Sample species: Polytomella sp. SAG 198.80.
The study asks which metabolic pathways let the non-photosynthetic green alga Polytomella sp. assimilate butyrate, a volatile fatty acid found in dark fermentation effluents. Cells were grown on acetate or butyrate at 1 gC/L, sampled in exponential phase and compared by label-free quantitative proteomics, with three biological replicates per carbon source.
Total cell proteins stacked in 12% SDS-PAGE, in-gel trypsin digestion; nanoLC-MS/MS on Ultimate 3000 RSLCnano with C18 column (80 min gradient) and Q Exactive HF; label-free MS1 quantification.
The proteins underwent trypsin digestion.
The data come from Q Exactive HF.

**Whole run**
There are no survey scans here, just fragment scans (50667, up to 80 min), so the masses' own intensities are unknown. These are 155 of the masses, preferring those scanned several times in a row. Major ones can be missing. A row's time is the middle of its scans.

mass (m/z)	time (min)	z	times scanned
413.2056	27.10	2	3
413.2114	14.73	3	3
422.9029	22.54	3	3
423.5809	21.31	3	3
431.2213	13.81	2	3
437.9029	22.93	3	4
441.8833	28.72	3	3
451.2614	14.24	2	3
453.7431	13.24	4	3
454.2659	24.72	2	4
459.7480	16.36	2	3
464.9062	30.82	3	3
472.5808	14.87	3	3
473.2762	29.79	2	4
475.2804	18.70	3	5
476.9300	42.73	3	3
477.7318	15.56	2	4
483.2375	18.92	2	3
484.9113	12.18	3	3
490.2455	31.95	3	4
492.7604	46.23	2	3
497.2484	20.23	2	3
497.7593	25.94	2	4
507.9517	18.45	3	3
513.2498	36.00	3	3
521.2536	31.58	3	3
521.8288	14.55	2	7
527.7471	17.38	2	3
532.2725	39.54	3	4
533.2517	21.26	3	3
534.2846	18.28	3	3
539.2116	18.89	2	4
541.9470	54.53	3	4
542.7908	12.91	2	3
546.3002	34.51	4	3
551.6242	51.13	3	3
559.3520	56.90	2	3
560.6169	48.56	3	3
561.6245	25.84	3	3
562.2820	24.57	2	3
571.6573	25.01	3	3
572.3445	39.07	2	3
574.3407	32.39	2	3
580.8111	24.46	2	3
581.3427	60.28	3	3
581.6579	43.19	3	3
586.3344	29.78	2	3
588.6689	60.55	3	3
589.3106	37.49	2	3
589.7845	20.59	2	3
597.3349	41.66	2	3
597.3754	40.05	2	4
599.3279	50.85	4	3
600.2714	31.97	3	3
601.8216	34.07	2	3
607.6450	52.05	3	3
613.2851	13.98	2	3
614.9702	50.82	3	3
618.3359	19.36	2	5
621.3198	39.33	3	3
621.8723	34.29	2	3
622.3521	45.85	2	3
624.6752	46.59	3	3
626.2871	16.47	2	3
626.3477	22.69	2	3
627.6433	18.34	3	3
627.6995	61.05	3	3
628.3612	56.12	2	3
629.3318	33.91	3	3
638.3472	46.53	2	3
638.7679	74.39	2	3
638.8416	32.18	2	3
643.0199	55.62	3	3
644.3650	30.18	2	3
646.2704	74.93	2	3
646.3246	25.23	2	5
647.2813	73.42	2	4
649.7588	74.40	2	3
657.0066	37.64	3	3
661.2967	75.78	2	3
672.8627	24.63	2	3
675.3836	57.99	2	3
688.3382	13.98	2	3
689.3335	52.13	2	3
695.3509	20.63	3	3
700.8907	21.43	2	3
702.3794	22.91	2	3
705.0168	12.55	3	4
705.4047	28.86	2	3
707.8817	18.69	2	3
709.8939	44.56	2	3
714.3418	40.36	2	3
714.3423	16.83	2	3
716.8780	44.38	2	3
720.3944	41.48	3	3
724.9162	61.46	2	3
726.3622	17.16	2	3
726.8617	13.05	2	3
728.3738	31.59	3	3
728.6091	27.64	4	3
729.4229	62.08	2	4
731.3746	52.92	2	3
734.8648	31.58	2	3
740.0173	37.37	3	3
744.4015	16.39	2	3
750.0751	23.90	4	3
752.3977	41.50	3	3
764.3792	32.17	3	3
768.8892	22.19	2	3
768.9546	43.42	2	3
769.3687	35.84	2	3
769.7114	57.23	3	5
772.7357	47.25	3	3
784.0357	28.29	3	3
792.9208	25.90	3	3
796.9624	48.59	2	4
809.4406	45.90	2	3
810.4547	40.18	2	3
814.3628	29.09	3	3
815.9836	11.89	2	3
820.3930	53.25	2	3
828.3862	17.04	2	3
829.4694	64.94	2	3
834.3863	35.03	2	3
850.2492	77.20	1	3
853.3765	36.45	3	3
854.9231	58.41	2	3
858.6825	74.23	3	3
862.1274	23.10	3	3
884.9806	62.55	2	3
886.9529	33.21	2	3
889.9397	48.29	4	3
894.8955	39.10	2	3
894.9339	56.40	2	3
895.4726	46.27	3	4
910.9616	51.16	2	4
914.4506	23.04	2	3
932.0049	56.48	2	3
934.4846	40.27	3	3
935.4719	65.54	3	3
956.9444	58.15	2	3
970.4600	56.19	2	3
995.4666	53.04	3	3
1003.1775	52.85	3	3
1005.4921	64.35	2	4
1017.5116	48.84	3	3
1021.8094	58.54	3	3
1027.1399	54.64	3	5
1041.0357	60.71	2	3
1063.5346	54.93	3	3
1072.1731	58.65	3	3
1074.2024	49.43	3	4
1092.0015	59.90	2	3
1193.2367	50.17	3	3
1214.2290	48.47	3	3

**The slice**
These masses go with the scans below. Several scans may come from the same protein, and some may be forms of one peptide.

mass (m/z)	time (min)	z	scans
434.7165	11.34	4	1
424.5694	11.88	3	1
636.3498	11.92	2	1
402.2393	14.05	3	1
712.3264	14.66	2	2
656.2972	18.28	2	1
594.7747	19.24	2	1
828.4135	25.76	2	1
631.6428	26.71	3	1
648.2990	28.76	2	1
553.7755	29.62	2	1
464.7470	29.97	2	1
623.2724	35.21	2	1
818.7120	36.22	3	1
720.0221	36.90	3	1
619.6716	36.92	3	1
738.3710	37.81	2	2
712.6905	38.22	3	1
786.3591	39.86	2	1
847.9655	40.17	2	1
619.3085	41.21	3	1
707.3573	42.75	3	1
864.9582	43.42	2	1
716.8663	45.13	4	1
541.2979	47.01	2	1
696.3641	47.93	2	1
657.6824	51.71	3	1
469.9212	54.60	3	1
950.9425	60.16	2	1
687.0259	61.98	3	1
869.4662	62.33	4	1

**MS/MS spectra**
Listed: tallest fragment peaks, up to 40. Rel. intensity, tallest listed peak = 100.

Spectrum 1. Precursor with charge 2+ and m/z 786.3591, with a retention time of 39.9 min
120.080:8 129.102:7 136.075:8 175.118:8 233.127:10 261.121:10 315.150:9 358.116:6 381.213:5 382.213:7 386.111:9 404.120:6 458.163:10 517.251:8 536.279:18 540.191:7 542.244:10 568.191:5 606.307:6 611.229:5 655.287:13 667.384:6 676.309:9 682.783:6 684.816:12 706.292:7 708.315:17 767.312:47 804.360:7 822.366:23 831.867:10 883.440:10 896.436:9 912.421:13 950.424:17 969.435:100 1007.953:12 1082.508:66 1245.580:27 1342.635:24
Possible peptides:
* DNPYLFNGDFVDR [0.99]
Protein: protein-serine/threonine phosphatase (PPAR00522_LOCUS8211, A0A7S0V1I2, Polytomella parva)
Marked peaks:
immonium F: 120.08
immonium Y: 136.08
y1+: 175.12
int(PY-CO): 233.13
int(PY): 261.12
y4+: 536.28
y7-H2O+: 804.36
y7+: 822.37
y8+: 969.44
y9+: 1082.51
y10+: 1245.58
y11+: 1342.64

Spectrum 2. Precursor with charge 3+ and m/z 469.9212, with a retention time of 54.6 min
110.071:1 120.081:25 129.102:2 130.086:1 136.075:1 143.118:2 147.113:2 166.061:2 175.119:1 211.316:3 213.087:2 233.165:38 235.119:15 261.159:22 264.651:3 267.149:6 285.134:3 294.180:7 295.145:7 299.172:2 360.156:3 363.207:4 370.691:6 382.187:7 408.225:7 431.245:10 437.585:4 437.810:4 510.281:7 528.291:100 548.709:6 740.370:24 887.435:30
Possible peptides:
* LFFLFPDPHFK [0.99]
Protein: tRNA (guanine-N(7)-)-methyltransferase (PPAR00522_LOCUS3003, A0A7S0YB59, Polytomella parva)
Marked peaks:
immonium H: 110.07
immonium F: 120.08
y1-H2O+: 129.10
y1-NH3+: 130.09
y1+: 147.11
int(PD): 213.09
a2+: 233.17
int(PH): 235.12
b2+: 261.16
y4++: 264.65
int(FF-CO): 267.15
int(HF): 285.13
y2+: 294.18
int(FF): 295.15
int(FPD): 360.16
y6++: 370.69
int(PHF): 382.19
b3+: 408.23
y3+: 431.25
y4-H2O+: 510.28
y4+: 528.29
y6+: 740.37
y7+: 887.44

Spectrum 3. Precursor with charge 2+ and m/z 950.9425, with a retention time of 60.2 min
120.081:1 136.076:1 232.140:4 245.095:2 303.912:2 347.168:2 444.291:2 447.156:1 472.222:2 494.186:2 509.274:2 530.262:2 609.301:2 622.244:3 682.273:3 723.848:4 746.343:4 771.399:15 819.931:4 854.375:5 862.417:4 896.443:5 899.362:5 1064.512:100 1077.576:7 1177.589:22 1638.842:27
Possible peptides:
* ETFC(+57.02)WLPLAYC(+57.02)LN(+0.98)GR [0.75]
Protein: protein-serine/threonine phosphatase (PPAR00522_LOCUS8211, A0A7S0V1I2, Polytomella parva), if the peptide is right
Marked peaks:
immonium F: 120.08
immonium Y: 136.08
y2+: 232.14
y3+: 347.17
int(FC(+57.02)W): 494.19
y7+: 854.38
y9+: 1064.51
y10+: 1177.59

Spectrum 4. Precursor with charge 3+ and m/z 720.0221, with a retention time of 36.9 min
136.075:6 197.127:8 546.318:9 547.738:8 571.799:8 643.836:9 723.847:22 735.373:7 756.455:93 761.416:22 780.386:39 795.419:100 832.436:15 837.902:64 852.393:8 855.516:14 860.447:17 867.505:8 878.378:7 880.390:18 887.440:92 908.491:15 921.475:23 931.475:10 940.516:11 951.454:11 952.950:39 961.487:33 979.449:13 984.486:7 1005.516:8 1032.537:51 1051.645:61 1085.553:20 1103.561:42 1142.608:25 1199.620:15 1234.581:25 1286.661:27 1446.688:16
Possible peptides:
* VGPMVDLC(+57.02)SGPHLPSTSYLK [0.99]
Protein: threonine--tRNA ligase (PPAR00522_LOCUS19218, A0A7S0VMW3, Polytomella parva)
Marked peaks:
immonium Y: 136.08
y10++: 571.80
y12++: 643.84
y13++: 723.85
y14++: 780.39
y7+: 795.42
y15++: 837.90
y16++: 887.44
y8+: 908.49
y17++: 952.95
y10+: 1142.61
y11+: 1199.62
y12+: 1286.66
y13+: 1446.69

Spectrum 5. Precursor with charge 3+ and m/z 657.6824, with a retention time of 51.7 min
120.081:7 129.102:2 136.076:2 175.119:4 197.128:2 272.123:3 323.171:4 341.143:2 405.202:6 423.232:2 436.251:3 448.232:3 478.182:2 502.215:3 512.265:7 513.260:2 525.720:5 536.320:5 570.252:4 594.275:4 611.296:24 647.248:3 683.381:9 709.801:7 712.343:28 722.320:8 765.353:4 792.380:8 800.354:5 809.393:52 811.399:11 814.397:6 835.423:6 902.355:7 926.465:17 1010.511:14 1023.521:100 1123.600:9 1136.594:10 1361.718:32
Possible peptides:
* AAELAGPPQLPNEFLTFR [0.99]
Protein: MPN domain-containing protein (PPAR00522_LOCUS19707, A0A7S0VJF4, Polytomella parva)
Marked peaks:
immonium F: 120.08
y1+: 175.12
b3+: 272.12
int(PPQ): 323.17
int(PNE): 341.14
y3+: 423.23
int(PPQL): 436.25
y8++: 512.27
b6+: 513.26
y4+: 536.32
y5+: 683.38
b9+: 835.42
y7+: 926.47
y8+: 1023.52
y9+: 1136.59
y11+: 1361.72

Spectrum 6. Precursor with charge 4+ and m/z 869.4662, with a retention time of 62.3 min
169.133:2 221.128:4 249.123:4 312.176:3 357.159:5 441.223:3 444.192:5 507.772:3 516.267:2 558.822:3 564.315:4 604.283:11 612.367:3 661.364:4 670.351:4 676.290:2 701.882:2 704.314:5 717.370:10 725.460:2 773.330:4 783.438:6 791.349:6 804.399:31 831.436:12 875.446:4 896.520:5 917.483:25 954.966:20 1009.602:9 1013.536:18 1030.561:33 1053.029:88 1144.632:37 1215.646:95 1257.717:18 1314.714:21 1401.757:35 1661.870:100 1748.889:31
Possible peptides:
* TFLGNKPSVSLLLPVC(+57.02)SPYSVGQLLSLYEHR [0.99]
Protein: Glucose-6-phosphate isomerase (PPAR00522_LOCUS15569, A0A7S0V6I9, Polytomella parva)
Marked peaks:
a2+: 221.13
b2+: 249.12
y2+: 312.18
int(PVC(+57.02)): 357.16
y3+: 441.22
int(PVC(+57.02)S): 444.19
b10-NH3++: 507.77
b11-NH3++: 564.32
y4+: 604.28
b6+: 661.36
y5+: 717.37
y6+: 804.40
y14++: 831.44
y7+: 917.48
y16++: 954.97
b10-H2O+: 1013.54
y8+: 1030.56
y18++: 1053.03
b11+: 1144.63
y10+: 1215.65
b12+: 1257.72
y11+: 1314.71
y12+: 1401.76
y14+: 1661.87
y15+: 1748.89

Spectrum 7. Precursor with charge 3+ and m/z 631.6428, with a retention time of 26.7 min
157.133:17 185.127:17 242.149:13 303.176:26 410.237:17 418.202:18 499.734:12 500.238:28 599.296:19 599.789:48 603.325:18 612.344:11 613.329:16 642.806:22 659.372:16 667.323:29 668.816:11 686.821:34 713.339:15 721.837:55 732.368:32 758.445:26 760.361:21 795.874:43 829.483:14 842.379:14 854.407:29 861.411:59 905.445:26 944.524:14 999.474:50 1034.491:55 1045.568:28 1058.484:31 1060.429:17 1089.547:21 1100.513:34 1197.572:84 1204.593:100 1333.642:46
Possible peptides:
* IASTWEGIEAC(+57.02)RELEK picked at isotope +1 [0.90]
Protein: Transaldolase (PPAR00522_LOCUS17425, A0A7S0VEH6, Polytomella parva)
Marked peaks:
a2+: 157.13
b2+: 185.13
y11++: 667.32
y12++: 760.36
y14++: 854.41
y7+: 905.45
y8+: 1034.49
y10+: 1204.59
y11+: 1333.64

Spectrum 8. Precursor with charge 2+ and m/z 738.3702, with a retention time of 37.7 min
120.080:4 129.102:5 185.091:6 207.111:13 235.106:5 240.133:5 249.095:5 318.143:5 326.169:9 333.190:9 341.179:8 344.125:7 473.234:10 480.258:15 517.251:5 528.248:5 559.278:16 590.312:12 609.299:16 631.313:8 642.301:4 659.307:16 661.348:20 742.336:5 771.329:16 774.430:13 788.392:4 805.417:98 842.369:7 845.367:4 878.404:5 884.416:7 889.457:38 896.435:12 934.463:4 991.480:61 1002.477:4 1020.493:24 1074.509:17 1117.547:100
Possible peptides:
* GVTTPMDIANEISK [0.90]
Protein: threonine--tRNA ligase (PPAR00522_LOCUS19218, A0A7S0VMW3, Polytomella parva)
Marked peaks:
a2+: 129.10
b3-H2O+: 240.13
b4-H2O+: 341.18
int(PMD): 344.13
int(PMDIA): 528.25
y10++: 559.28
y5+: 590.31
y6+: 661.35
y7+: 774.43
y8+: 889.46
y9-H2O+: 1002.48
y9+: 1020.49
y10+: 1117.55
Another precursor seems to contribute: SFTM(+15.99)GEPVEFWK (2+, m/z 737.34): b2+ 235.11, y2+ 333.19, y3+ 480.26, y4+ 609.30, y6+ 805.42, y7+ 934.46, y8+ 991.48

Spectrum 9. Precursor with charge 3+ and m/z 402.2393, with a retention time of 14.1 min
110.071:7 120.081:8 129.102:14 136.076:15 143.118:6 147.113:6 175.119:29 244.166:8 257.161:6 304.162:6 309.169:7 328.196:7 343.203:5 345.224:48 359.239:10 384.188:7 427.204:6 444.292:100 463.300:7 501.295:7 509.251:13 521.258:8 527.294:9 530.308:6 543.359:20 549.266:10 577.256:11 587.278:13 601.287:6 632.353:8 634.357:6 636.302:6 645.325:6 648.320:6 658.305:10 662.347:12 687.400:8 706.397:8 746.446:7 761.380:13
Possible peptides:
* LKEQYVVAVR [0.90]
Protein: MPN domain-containing protein (PPAR00522_LOCUS19707, A0A7S0VJF4, Polytomella parva)
Marked peaks:
immonium Y: 136.08
y1+: 175.12
y2-NH3+: 257.16
y3-NH3+: 328.20
y3+: 345.22
y4+: 444.29
y5+: 543.36
int(KEQY): 549.27
a5+: 634.36
b5-NH3+: 645.33
b5+: 662.35

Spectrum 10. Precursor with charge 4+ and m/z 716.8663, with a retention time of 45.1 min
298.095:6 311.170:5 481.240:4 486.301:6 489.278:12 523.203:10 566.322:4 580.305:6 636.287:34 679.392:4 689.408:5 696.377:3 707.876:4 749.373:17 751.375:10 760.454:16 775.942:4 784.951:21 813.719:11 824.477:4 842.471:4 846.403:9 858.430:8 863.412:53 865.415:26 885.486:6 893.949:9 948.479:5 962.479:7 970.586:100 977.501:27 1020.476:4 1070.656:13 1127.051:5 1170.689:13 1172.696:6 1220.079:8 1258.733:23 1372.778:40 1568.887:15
Possible peptides:
* KVVVADVDDHAWDLLRPLESDC(+57.02)ALK [0.90]
Protein: threonine--tRNA ligase (PPAR00522_LOCUS19218, A0A7S0VMW3, Polytomella parva)
Marked peaks:
y12++: 707.88
y21+++: 813.72
y14++: 858.43
y15++: 893.95
y16++: 962.48
y19++: 1127.05
y21++: 1220.08

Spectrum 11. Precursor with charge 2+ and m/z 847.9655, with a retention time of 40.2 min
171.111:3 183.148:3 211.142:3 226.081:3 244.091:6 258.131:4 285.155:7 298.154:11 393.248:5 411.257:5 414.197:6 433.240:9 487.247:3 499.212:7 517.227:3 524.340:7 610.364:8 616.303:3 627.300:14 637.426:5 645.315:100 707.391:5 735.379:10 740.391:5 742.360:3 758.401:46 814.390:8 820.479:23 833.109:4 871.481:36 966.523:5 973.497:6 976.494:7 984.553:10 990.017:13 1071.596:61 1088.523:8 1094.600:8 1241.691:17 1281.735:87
Possible peptides:
* AVNEPISIILPDGTQK [0.99]
Protein: threonine--tRNA ligase (PPAR00522_LOCUS19218, A0A7S0VMW3, Polytomella parva)
Marked peaks:
b2+: 171.11
int(PI-CO): 183.15
int(PI): 211.14
int(NE-H2O): 226.08
int(NE): 244.09
b3+: 285.16
int(PISI): 411.26
b4+: 414.20
y4+: 433.24
int(PDGTQ): 499.21
int(PISII): 524.34
y6-H2O+: 627.30
int(PISIIL): 637.43
y6+: 645.32
y7-H2O+: 740.39
y7+: 758.40
y8+: 871.48
y10+: 1071.60
y12+: 1281.74

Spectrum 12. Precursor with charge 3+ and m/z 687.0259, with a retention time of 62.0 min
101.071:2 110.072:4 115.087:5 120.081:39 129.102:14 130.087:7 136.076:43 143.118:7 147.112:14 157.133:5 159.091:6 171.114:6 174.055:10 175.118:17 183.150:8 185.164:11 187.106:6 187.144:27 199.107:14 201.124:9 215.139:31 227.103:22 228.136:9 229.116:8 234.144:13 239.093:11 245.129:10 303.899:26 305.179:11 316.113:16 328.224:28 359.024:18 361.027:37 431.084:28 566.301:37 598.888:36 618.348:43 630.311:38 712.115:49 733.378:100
Possible peptides:
* TILLPEYSYFVDEALASK [0.90]
Protein: Transaldolase (PPAR00522_LOCUS17425, A0A7S0VEH6, Polytomella parva)
Marked peaks:
immonium F: 120.08
y1-H2O+: 129.10
y1-NH3+: 130.09
immonium Y: 136.08
y1+: 147.11
a2+: 187.14
int(PE-CO): 199.11
y4-NH3++: 201.12
b2+: 215.14
int(PE): 227.10
y2+: 234.14
y3+: 305.18
int(DEA): 316.11
b3+: 328.22
y6+: 618.35
y7+: 733.38

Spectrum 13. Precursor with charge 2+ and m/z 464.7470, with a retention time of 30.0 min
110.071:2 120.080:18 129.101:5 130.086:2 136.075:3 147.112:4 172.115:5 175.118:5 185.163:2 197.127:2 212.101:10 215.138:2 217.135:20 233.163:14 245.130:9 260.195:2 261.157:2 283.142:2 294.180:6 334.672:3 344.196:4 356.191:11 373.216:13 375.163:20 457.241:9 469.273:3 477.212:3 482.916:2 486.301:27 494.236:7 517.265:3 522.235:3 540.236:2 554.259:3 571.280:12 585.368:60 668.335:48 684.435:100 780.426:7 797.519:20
Possible peptides:
* FLPNYFK [0.90]
Protein: tRNA (guanine-N(7)-)-methyltransferase (PPAR00522_LOCUS3003, A0A7S0YB59, Polytomella parva)
Marked peaks:
immonium F: 120.08
y1-H2O+: 129.10
y1-NH3+: 130.09
immonium Y: 136.08
y1+: 147.11
a2+: 233.16
b2+: 261.16
y2+: 294.18
y5++: 334.67
int(PNY): 375.16
y3+: 457.24
y4-NH3+: 554.26
y4+: 571.28
y5+: 668.34

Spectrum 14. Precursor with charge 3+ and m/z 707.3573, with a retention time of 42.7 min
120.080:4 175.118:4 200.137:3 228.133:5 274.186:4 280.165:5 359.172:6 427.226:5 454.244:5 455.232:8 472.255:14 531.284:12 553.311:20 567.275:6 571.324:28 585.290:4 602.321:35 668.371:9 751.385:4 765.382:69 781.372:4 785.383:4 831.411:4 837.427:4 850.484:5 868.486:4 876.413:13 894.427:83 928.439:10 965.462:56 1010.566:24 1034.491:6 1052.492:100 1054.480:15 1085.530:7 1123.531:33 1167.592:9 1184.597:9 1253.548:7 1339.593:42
Possible peptides:
* QVMIVPISEASAEYAQEVR [0.99]
Protein: threonine--tRNA ligase (PPAR00522_LOCUS19218, A0A7S0VMW3, Polytomella parva)
Marked peaks:
y1+: 175.12
a2+: 200.14
b2+: 228.13
y2+: 274.19
b3+: 359.17
b4-H2O+: 454.24
b4-NH3+: 455.23
b4+: 472.26
y4+: 531.28
b5-H2O+: 553.31
b5+: 571.32
y5-NH3+: 585.29
y5+: 602.32
b6+: 668.37
y6+: 765.38
b8-H2O+: 850.48
b8+: 868.49
y7-H2O+: 876.41
y7+: 894.43
y8+: 965.46
y9-H2O+: 1034.49
y9+: 1052.49
y10+: 1123.53
y12+: 1339.59

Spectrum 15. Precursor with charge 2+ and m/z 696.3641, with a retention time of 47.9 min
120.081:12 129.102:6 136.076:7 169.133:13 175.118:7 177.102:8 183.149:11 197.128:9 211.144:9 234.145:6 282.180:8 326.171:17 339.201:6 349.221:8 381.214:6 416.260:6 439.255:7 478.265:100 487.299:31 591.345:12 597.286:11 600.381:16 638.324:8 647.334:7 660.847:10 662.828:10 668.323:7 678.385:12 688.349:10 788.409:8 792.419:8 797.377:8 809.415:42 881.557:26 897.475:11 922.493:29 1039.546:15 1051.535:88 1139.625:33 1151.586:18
Possible peptides:
* GSPVELMSLPFSK [0.99]
Protein: Homoserine kinase (PPAR00522_LOCUS14099, A0A7S0V4A6, Polytomella parva)
Marked peaks:
immonium F: 120.08
y1-H2O+: 129.10
int(PV-CO): 169.13
int(LP-CO): 183.15
int(PV): 197.13
int(LP): 211.14
y2+: 234.15
int(PVE): 326.17
y3+: 381.21
int(PVEL): 439.26
y4+: 478.27
y5+: 591.35
y6+: 678.39
y7+: 809.42
y8+: 922.49
y9+: 1051.54

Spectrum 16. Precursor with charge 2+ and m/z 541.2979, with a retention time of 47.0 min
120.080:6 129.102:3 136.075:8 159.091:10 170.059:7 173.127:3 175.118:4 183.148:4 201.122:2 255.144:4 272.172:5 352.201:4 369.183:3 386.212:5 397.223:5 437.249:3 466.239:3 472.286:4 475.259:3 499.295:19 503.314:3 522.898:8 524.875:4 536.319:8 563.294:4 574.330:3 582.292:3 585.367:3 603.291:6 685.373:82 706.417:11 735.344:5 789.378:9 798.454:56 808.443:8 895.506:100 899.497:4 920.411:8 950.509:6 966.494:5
Possible peptides:
* WPLWLNPR [0.99]
Protein: threonine--tRNA ligase (PPAR00522_LOCUS19218, A0A7S0VMW3, Polytomella parva)
Marked peaks:
immonium W: 159.09
y1+: 175.12
y2-NH3+: 255.14
y2+: 272.17
y3-NH3+: 369.18
y3+: 386.21
b3+: 397.22
y4+: 499.30
y5+: 685.37
y6+: 798.45
y7+: 895.51

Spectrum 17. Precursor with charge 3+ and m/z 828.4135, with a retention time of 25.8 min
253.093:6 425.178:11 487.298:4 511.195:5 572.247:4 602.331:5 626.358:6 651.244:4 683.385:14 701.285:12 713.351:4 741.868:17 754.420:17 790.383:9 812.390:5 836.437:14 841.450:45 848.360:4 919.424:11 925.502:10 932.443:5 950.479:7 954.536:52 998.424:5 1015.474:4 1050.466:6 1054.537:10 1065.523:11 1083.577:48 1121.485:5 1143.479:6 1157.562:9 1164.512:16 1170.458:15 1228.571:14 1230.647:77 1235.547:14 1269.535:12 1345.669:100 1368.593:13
Possible peptides:
* QREELGLVEQAYDNPHDALQR picked at isotope +2 [0.90]
Protein: MPN domain-containing protein (PPAR00522_LOCUS19707, A0A7S0VJF4, Polytomella parva)
Marked peaks:
y4+: 487.30
y5+: 602.33
b6+: 713.35
y7+: 836.44
b8+: 925.50
y8+: 950.48
b9+: 1054.54
y9+: 1065.52
y10+: 1228.57

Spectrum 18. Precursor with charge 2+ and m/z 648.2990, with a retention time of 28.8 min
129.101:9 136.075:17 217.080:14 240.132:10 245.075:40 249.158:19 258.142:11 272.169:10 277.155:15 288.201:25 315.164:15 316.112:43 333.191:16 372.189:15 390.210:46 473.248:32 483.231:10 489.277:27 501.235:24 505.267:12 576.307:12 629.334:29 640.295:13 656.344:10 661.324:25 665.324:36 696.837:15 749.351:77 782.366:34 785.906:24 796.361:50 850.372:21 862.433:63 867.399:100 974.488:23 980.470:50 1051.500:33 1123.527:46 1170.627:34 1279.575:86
Possible peptides:
* DEALAMFQENK [0.99]
Protein: threonine--tRNA ligase (PPAR00522_LOCUS19218, A0A7S0VMW3, Polytomella parva)
Marked peaks:
y1-H2O+: 129.10
a2+: 217.08
b2+: 245.08
b3+: 316.11
y3-H2O+: 372.19
y5+: 665.32
y6+: 796.36
y7-NH3+: 850.37
y7+: 867.40

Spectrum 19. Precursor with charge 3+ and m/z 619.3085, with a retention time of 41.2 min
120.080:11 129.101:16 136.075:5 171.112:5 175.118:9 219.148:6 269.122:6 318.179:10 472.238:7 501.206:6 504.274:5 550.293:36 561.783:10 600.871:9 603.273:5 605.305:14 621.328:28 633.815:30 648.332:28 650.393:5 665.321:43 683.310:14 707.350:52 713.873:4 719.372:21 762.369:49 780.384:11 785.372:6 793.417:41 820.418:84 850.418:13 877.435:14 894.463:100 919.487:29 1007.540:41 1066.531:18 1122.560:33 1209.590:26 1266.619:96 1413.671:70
Possible peptides:
* GVGTQFGSDITKDFLDR [0.99]
Protein: protein-serine/threonine phosphatase (PPAR00522_LOCUS8211, A0A7S0V1I2, Polytomella parva)
Marked peaks:
immonium F: 120.08
a2+: 129.10
y1+: 175.12
y8++: 504.27
y4+: 550.29
y9++: 561.78
y10++: 605.31
y11++: 633.82
y5+: 665.32
y12++: 707.35
y13-H2O++: 762.37
y6+: 793.42
y15++: 850.42
y7-NH3+: 877.44
y7+: 894.46
y8+: 1007.54
y9+: 1122.56
y10+: 1209.59
y11+: 1266.62
y12+: 1413.67

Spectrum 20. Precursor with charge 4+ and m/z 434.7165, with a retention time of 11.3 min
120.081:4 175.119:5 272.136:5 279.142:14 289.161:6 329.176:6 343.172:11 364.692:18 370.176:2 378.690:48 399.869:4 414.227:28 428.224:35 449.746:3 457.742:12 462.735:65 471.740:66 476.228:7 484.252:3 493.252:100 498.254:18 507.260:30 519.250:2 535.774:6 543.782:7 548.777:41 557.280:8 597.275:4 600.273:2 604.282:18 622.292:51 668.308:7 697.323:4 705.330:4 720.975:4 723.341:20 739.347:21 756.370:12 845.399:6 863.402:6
Possible peptides:
* RREDGAAVSATEGFNR [0.99]
Protein: Glucose-6-phosphate isomerase (PPAR00522_LOCUS15569, A0A7S0V6I9, Polytomella parva)
Marked peaks:
immonium F: 120.08
y1+: 175.12
y2-NH3+: 272.14
b4++: 279.14
y2+: 289.16
b6++: 343.17
b7-NH3++: 370.18
b7++: 378.69
b8++: 428.22
b9-H2O++: 462.74
b9++: 471.74
y4-NH3+: 476.23
y4+: 493.25
b10-H2O++: 498.25
b10++: 507.26
b11-H2O++: 548.78
b4+: 557.28
b5-NH3+: 597.28
y5-H2O+: 604.28
y5+: 622.29
b6-NH3+: 668.31
y6-H2O+: 705.33
y6+: 723.34
b7-NH3+: 739.35
b7+: 756.37
y8-H2O+: 863.40

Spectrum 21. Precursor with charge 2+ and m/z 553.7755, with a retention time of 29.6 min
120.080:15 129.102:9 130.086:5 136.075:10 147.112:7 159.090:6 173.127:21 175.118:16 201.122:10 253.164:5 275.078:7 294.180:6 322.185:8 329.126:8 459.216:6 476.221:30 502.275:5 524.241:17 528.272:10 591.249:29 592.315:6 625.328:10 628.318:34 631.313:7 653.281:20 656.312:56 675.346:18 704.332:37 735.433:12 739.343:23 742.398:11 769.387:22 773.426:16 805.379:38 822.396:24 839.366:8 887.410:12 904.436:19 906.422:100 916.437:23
Possible peptides:
* SLTTLDWDR [0.99]
Protein: MPN domain-containing protein (PPAR00522_LOCUS19707, A0A7S0VJF4, Polytomella parva)
Marked peaks:
immonium W: 159.09
a2+: 173.13
y1+: 175.12
b2+: 201.12
y3+: 476.22
y4+: 591.25
y5+: 704.33
y6+: 805.38
y7+: 906.42

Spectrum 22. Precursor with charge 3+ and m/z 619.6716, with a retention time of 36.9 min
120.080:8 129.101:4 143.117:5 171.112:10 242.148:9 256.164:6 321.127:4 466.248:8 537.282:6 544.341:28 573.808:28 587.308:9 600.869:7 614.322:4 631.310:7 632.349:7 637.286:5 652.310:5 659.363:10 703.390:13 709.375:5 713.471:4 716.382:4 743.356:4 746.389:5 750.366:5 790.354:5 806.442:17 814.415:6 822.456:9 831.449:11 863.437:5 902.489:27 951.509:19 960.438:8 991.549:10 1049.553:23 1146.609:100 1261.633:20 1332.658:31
Possible peptides:
* VAALAVADPFAQAVEEKK [0.99]
Protein: threonine--tRNA ligase (PPAR00522_LOCUS19218, A0A7S0VMW3, Polytomella parva)
Marked peaks:
immonium F: 120.08
y1-H2O+: 129.10
a2+: 143.12
b2+: 171.11
b3+: 242.15
int(AAL): 256.16
y10++: 573.81
int(PFAQAV): 614.32
y6+: 703.39
y7+: 831.45
y8+: 902.49
y9+: 1049.55
y10+: 1146.61
y11+: 1261.63
y12+: 1332.66

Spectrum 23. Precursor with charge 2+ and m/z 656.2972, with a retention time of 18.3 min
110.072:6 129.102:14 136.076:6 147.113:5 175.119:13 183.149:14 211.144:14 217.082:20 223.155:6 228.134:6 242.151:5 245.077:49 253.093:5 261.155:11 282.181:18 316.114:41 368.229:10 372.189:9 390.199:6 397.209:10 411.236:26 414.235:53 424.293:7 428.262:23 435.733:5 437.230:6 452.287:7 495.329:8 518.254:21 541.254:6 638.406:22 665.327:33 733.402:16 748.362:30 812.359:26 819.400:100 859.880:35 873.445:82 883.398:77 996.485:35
Compared with scan 18, the neutral mass is about 16.00 Da heavier. Recurring here: scan 18's b2+, b3+ and y5+. Shifted by that mass: that scan's y6+ to 812.36, y7+ to 883.40.
Possible peptides:
* DEALAM(+15.99)FQENK [0.99]
Protein: threonine--tRNA ligase (PPAR00522_LOCUS19218, A0A7S0VMW3, Polytomella parva)
Marked peaks:
y1-H2O+: 129.10
y1+: 147.11
a2+: 217.08
b2+: 245.08
y2+: 261.16
b3+: 316.11
y3-H2O+: 372.19
y3+: 390.20
y4+: 518.25
y5+: 665.33
y6-CH4SO+: 748.36
y6+: 812.36
y7-CH4SO+: 819.40
y7+: 883.40
y8+: 996.49

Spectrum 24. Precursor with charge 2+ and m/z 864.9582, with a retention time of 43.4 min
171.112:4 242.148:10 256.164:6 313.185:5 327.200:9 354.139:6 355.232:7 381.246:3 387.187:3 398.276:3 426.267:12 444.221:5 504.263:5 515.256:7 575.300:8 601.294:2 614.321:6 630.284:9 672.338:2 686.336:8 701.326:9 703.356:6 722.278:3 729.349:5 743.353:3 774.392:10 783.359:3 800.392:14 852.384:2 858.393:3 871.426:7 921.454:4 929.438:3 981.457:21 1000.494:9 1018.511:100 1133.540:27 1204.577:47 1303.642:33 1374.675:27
Compared with scan 22, the neutral mass is about 128.09 Da lighter. Shared peaks include scan 22's b2+ and b3+. Moved by the same mass: that scan's y6+ to 575.30 (y5+ here), y7+ to 703.36 (y6+ here), y8+ to 774.39 (y7+ here), y9+ to 921.45 (y8+ here), y10+ to 1018.51 (y9+ here).
Possible peptides:
* VAALAVADPFAQAVEEK [0.99]
Protein: threonine--tRNA ligase (PPAR00522_LOCUS19218, A0A7S0VMW3, Polytomella parva)
Marked peaks:
b2+: 171.11
b3+: 242.15
int(AAL): 256.16
int(AALA): 327.20
b4+: 355.23
y3-H2O+: 387.19
a5+: 398.28
b5+: 426.27
int(PFAQ): 444.22
y4+: 504.26
int(PFAQA): 515.26
y5+: 575.30
int(PFAQAV): 614.32
y6-NH3+: 686.34
y6+: 703.36
y7+: 774.39
y8+: 921.45
y9-H2O+: 1000.49
y9+: 1018.51
y10+: 1133.54
y11+: 1204.58
y12+: 1303.64
y13+: 1374.68

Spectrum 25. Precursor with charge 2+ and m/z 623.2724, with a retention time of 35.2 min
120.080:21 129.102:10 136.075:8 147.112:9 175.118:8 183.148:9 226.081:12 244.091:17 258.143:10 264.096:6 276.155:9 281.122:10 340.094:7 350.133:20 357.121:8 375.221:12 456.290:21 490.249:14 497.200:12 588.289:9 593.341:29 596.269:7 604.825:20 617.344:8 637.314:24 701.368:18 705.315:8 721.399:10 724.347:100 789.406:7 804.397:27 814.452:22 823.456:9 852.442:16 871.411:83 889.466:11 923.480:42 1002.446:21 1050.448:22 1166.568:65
Possible peptides:
* ENMFSFDVEK [0.99]
Protein: threonine--tRNA ligase (PPAR00522_LOCUS19218, A0A7S0VMW3, Polytomella parva)
Marked peaks:
immonium F: 120.08
y1-H2O+: 129.10
y1+: 147.11
b2-H2O+: 226.08
b2+: 244.09
y2-H2O+: 258.14
y2+: 276.16
int(SFD): 350.13
b3-H2O+: 357.12
y3+: 375.22
y4+: 490.25
int(FSFD): 497.20
y5+: 637.31
y6+: 724.35
y7+: 871.41
y8+: 1002.45

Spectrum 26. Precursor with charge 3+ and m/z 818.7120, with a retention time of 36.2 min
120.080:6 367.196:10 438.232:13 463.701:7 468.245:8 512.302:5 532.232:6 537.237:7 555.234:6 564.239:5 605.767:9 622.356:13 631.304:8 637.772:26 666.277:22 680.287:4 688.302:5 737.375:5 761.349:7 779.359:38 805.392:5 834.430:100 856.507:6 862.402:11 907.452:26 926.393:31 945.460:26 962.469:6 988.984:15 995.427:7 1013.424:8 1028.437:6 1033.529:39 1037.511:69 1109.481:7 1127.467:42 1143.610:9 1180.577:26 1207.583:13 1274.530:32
Possible peptides:
* VANHDELM(+15.99)SNFFAQPDALAYGK [0.99]
Protein: Glucose-6-phosphate isomerase (PPAR00522_LOCUS15569, A0A7S0V6I9, Polytomella parva)
Marked peaks:
immonium F: 120.08
y3+: 367.20
y4+: 438.23
b8++: 463.70
b5+: 537.24
b10-H2O++: 555.23
b10++: 564.24
y6+: 622.36
int(PDALAY): 631.30
b11++: 637.77
b6+: 666.28
y7+: 737.38
b7-H2O+: 761.35
b7+: 779.36
y8+: 834.43
b8-CH4SO+: 862.40
b8+: 926.39
y9-NH3+: 945.46
b9-H2O+: 995.43
b9+: 1013.42
y10+: 1033.53
b10+: 1127.47
y11+: 1180.58
b11+: 1274.53

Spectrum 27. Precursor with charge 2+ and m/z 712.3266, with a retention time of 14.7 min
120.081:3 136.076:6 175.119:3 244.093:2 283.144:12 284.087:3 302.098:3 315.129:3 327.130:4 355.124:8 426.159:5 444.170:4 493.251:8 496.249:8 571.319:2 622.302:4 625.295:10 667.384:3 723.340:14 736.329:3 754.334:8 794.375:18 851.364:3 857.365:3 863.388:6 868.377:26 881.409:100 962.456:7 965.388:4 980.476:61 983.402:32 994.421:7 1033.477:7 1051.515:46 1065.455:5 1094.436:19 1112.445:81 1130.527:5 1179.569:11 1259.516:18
Compared with scan 20, the neutral mass is about 312.20 Da lighter. The peaks in common include that scan's y1+, y4+ and y6+. Shifted by that mass: that scan's b7+ to 444.17 (b5+ here).
Possible peptides:
* EDGAAVSATEGFNR [0.99]
Protein: Glucose-6-phosphate isomerase (PPAR00522_LOCUS15569, A0A7S0V6I9, Polytomella parva)
Marked peaks:
immonium F: 120.08
y1+: 175.12
int(DGA): 244.09
b3-H2O+: 284.09
b3+: 302.10
int(DGAA): 315.13
b4-H2O+: 355.12
b5-H2O+: 426.16
b5+: 444.17
y4+: 493.25
y6+: 723.34
y7+: 794.38
y8+: 881.41
y9+: 980.48
y10+: 1051.52
y12+: 1179.57

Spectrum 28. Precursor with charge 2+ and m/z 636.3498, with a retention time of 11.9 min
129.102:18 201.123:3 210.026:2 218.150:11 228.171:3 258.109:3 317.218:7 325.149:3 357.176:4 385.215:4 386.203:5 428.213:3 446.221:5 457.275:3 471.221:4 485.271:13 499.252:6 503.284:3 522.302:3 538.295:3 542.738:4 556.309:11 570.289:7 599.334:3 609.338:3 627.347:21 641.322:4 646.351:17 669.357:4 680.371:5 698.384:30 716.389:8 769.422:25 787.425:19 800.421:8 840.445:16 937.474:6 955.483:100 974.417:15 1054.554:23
Possible peptides:
* KGEAVAAAAADVKA [0.99]
Protein: threonine--tRNA ligase (PPAR00522_LOCUS19218, A0A7S0VMW3, Polytomella parva)
Marked peaks:
y2-NH3+: 201.12
y2+: 218.15
int(VK): 228.17
int(GEA): 258.11
y3+: 317.22
int(GEAV): 357.18
b9++: 385.22
b4+: 386.20
a5+: 457.28
b5+: 485.27
y5+: 503.28
b6-H2O+: 538.30
b6+: 556.31
b7-H2O+: 609.34
b7+: 627.35
b8-H2O+: 680.37
b8+: 698.38
y8+: 716.39
b9+: 769.42
y9+: 787.43
b10+: 840.45
b11-H2O+: 937.47
b11+: 955.48
b12+: 1054.55

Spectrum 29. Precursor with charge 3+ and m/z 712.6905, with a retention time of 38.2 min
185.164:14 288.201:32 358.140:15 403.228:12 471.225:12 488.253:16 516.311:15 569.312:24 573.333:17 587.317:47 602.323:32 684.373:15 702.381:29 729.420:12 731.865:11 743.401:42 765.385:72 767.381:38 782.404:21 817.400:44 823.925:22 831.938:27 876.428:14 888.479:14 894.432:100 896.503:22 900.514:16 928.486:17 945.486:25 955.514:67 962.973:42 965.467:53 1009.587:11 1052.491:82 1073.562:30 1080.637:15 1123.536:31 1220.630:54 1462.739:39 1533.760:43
Against scan 14, the neutral mass is about 16.00 Da heavier. Shared peaks include that scan's y5+, y6+, y7+, y8+, y9+ and y10+. Shifted by that mass: scan 14's b4+ to 488.25, b5+ to 587.32, b6+ to 684.37.
Possible peptides:
* QVM(+15.99)IVPISEASAEYAQEVR [0.99]
Protein: threonine--tRNA ligase (PPAR00522_LOCUS19218, A0A7S0VMW3, Polytomella parva)
Marked peaks:
b3-NH3+: 358.14
y3+: 403.23
b4-NH3+: 471.23
b4+: 488.25
b5-H2O+: 569.31
b5+: 587.32
y5+: 602.32
b6+: 684.37
y6+: 765.39
y7-H2O+: 876.43
y7+: 894.43
y8+: 965.47
y9+: 1052.49
y10+: 1123.54

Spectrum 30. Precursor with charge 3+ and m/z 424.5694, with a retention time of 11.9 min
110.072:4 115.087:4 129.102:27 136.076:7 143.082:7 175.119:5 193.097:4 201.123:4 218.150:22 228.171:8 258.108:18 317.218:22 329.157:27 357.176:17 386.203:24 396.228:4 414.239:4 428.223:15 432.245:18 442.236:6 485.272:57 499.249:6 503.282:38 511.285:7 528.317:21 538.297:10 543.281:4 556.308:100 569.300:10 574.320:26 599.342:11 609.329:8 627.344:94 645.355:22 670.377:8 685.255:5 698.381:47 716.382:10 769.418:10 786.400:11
Same neutral mass as scan 28, at another charge and at about the same time. Recurring here: scan 28's b5+, b6+, b7+, b8+, b9+, y2+, y3+ and y5+.
Possible peptides:
* KGEAVAAAAADVKA [0.99]
Protein: threonine--tRNA ligase (PPAR00522_LOCUS19218, A0A7S0VMW3, Polytomella parva)
Marked peaks:
int(AA-CO): 115.09
int(AA): 143.08
y2-NH3+: 201.12
y2+: 218.15
int(VK): 228.17
int(GEA): 258.11
y3+: 317.22
int(GEAV): 357.18
b4+: 386.20
y4-H2O+: 414.24
y4+: 432.25
b5+: 485.27
y5+: 503.28
a6+: 528.32
b6-H2O+: 538.30
b6+: 556.31
y6+: 574.32
b7-H2O+: 609.33
b7+: 627.34
y7+: 645.36
b8+: 698.38
b9+: 769.42

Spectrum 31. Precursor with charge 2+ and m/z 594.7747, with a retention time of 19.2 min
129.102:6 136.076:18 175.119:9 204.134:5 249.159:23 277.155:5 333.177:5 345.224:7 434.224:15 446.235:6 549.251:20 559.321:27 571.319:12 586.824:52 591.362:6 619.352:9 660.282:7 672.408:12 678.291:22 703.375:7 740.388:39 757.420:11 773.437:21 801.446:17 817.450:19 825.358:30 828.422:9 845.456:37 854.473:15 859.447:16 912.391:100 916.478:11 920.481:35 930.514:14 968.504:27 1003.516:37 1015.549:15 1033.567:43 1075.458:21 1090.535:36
Possible peptides:
* LYSFEDTEGK [0.99]
Protein: threonine--tRNA ligase (PPAR00522_LOCUS19218, A0A7S0VMW3, Polytomella parva)
Marked peaks:
y1-H2O+: 129.10
immonium Y: 136.08
y2+: 204.13
a2+: 249.16
b2+: 277.16
y3+: 333.18
y4+: 434.22
y5+: 549.25
y6-H2O+: 660.28
y6+: 678.29
y7+: 825.36
y8+: 912.39
y9+: 1075.46

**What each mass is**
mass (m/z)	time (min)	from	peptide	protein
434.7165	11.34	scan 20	RREDGAAVSATEGFNR	Glucose-6-phosphate isomerase (A0A7S0V6I9)
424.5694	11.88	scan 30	KGEAVAAAAADVKA	threonine--tRNA ligase (A0A7S0VMW3)
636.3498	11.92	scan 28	KGEAVAAAAADVKA	threonine--tRNA ligase (A0A7S0VMW3)
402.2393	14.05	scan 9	LKEQYVVAVR	MPN domain-containing protein (A0A7S0VJF4)
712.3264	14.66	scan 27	EDGAAVSATEGFNR	Glucose-6-phosphate isomerase (A0A7S0V6I9)
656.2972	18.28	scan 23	DEALAM(+15.99)FQENK	threonine--tRNA ligase (A0A7S0VMW3)
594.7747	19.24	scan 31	LYSFEDTEGK	threonine--tRNA ligase (A0A7S0VMW3)
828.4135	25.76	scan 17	QREELGLVEQAYDNPHDALQR picked at isotope +2	MPN domain-containing protein (A0A7S0VJF4)
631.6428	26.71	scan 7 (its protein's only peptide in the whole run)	IASTWEGIEAC(+57.02)RELEK picked at isotope +1	Transaldolase (A0A7S0VEH6) (rests on one peptide)
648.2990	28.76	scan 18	DEALAMFQENK	threonine--tRNA ligase (A0A7S0VMW3)
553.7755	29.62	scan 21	SLTTLDWDR	MPN domain-containing protein (A0A7S0VJF4)
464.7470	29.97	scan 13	FLPNYFK	tRNA (guanine-N(7)-)-methyltransferase (A0A7S0YB59)
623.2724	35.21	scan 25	ENMFSFDVEK	threonine--tRNA ligase (A0A7S0VMW3)
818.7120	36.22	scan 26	VANHDELM(+15.99)SNFFAQPDALAYGK	Glucose-6-phosphate isomerase (A0A7S0V6I9)
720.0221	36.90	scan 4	VGPMVDLC(+57.02)SGPHLPSTSYLK	threonine--tRNA ligase (A0A7S0VMW3)
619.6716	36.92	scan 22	VAALAVADPFAQAVEEKK	threonine--tRNA ligase (A0A7S0VMW3)
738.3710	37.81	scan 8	GVTTPMDIANEISK	threonine--tRNA ligase (A0A7S0VMW3)
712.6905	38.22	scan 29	QVM(+15.99)IVPISEASAEYAQEVR	threonine--tRNA ligase (A0A7S0VMW3)
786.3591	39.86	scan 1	DNPYLFNGDFVDR	protein-serine/threonine phosphatase (A0A7S0V1I2)
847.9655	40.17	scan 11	AVNEPISIILPDGTQK	threonine--tRNA ligase (A0A7S0VMW3)
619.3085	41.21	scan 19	GVGTQFGSDITKDFLDR	protein-serine/threonine phosphatase (A0A7S0V1I2)
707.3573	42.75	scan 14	QVMIVPISEASAEYAQEVR	threonine--tRNA ligase (A0A7S0VMW3)
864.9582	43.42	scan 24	VAALAVADPFAQAVEEK	threonine--tRNA ligase (A0A7S0VMW3)
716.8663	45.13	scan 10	KVVVADVDDHAWDLLRPLESDC(+57.02)ALK	threonine--tRNA ligase (A0A7S0VMW3)
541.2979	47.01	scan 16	WPLWLNPR	threonine--tRNA ligase (A0A7S0VMW3)
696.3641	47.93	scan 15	GSPVELMSLPFSK	Homoserine kinase (A0A7S0V4A6)
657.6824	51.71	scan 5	AAELAGPPQLPNEFLTFR	MPN domain-containing protein (A0A7S0VJF4)
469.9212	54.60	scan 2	LFFLFPDPHFK	tRNA (guanine-N(7)-)-methyltransferase (A0A7S0YB59)
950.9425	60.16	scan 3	ETFC(+57.02)WLPLAYC(+57.02)LN(+0.98)GR (uncertain)	protein-serine/threonine phosphatase (A0A7S0V1I2), if the peptide is right
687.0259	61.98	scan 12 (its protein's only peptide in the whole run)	TILLPEYSYFVDEALASK	Transaldolase (A0A7S0VEH6) (rests on one peptide)
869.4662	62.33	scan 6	TFLGNKPSVSLLLPVC(+57.02)SPYSVGQLLSLYEHR	Glucose-6-phosphate isomerase (A0A7S0V6I9)

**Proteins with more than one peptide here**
- Scans 1 and 19: 2 peptides of protein-serine/threonine phosphatase (PPAR00522_LOCUS8211, A0A7S0V1I2, Polytomella parva). These scans cover residues 302-314 and 440-456 of its 536 residues. Scan 3 may belong here too.
- Scans 2 and 13: 2 peptides of tRNA (guanine-N(7)-)-methyltransferase (PPAR00522_LOCUS3003, A0A7S0YB59, Polytomella parva). These scans cover residues 140-146 and 153-163 of its 269 residues.
- Scans 4, 8, 10, 11, 14, 16, 18, 22, 23, 24, 25, 28, 29, 30 and 31: 12 peptides of threonine--tRNA ligase (PPAR00522_LOCUS19218, A0A7S0VMW3, Polytomella parva). These scans cover residues 25-42, 68-83, 88-101, 106-140, 214-224, 244-263, 384-393, 601-627 and 734-747 of its 747 residues.
- Scans 5, 9, 17 and 21: 4 peptides of MPN domain-containing protein (PPAR00522_LOCUS19707, A0A7S0VJF4, Polytomella parva). These scans cover residues 887-896, 901-921, 1099-1116 and 1205-1213 of its 1289 residues.
- Scans 6, 20, 26 and 27: 4 peptides of Glucose-6-phosphate isomerase (PPAR00522_LOCUS15569, A0A7S0V6I9, Polytomella parva). These scans cover residues 488-509, 528-558 and 594-609 of its 637 residues.
- Scans 7 and 12: 2 peptides of Transaldolase (PPAR00522_LOCUS17425, A0A7S0VEH6, Polytomella parva). These scans cover residues 44-61 and 139-154 of its 328 residues.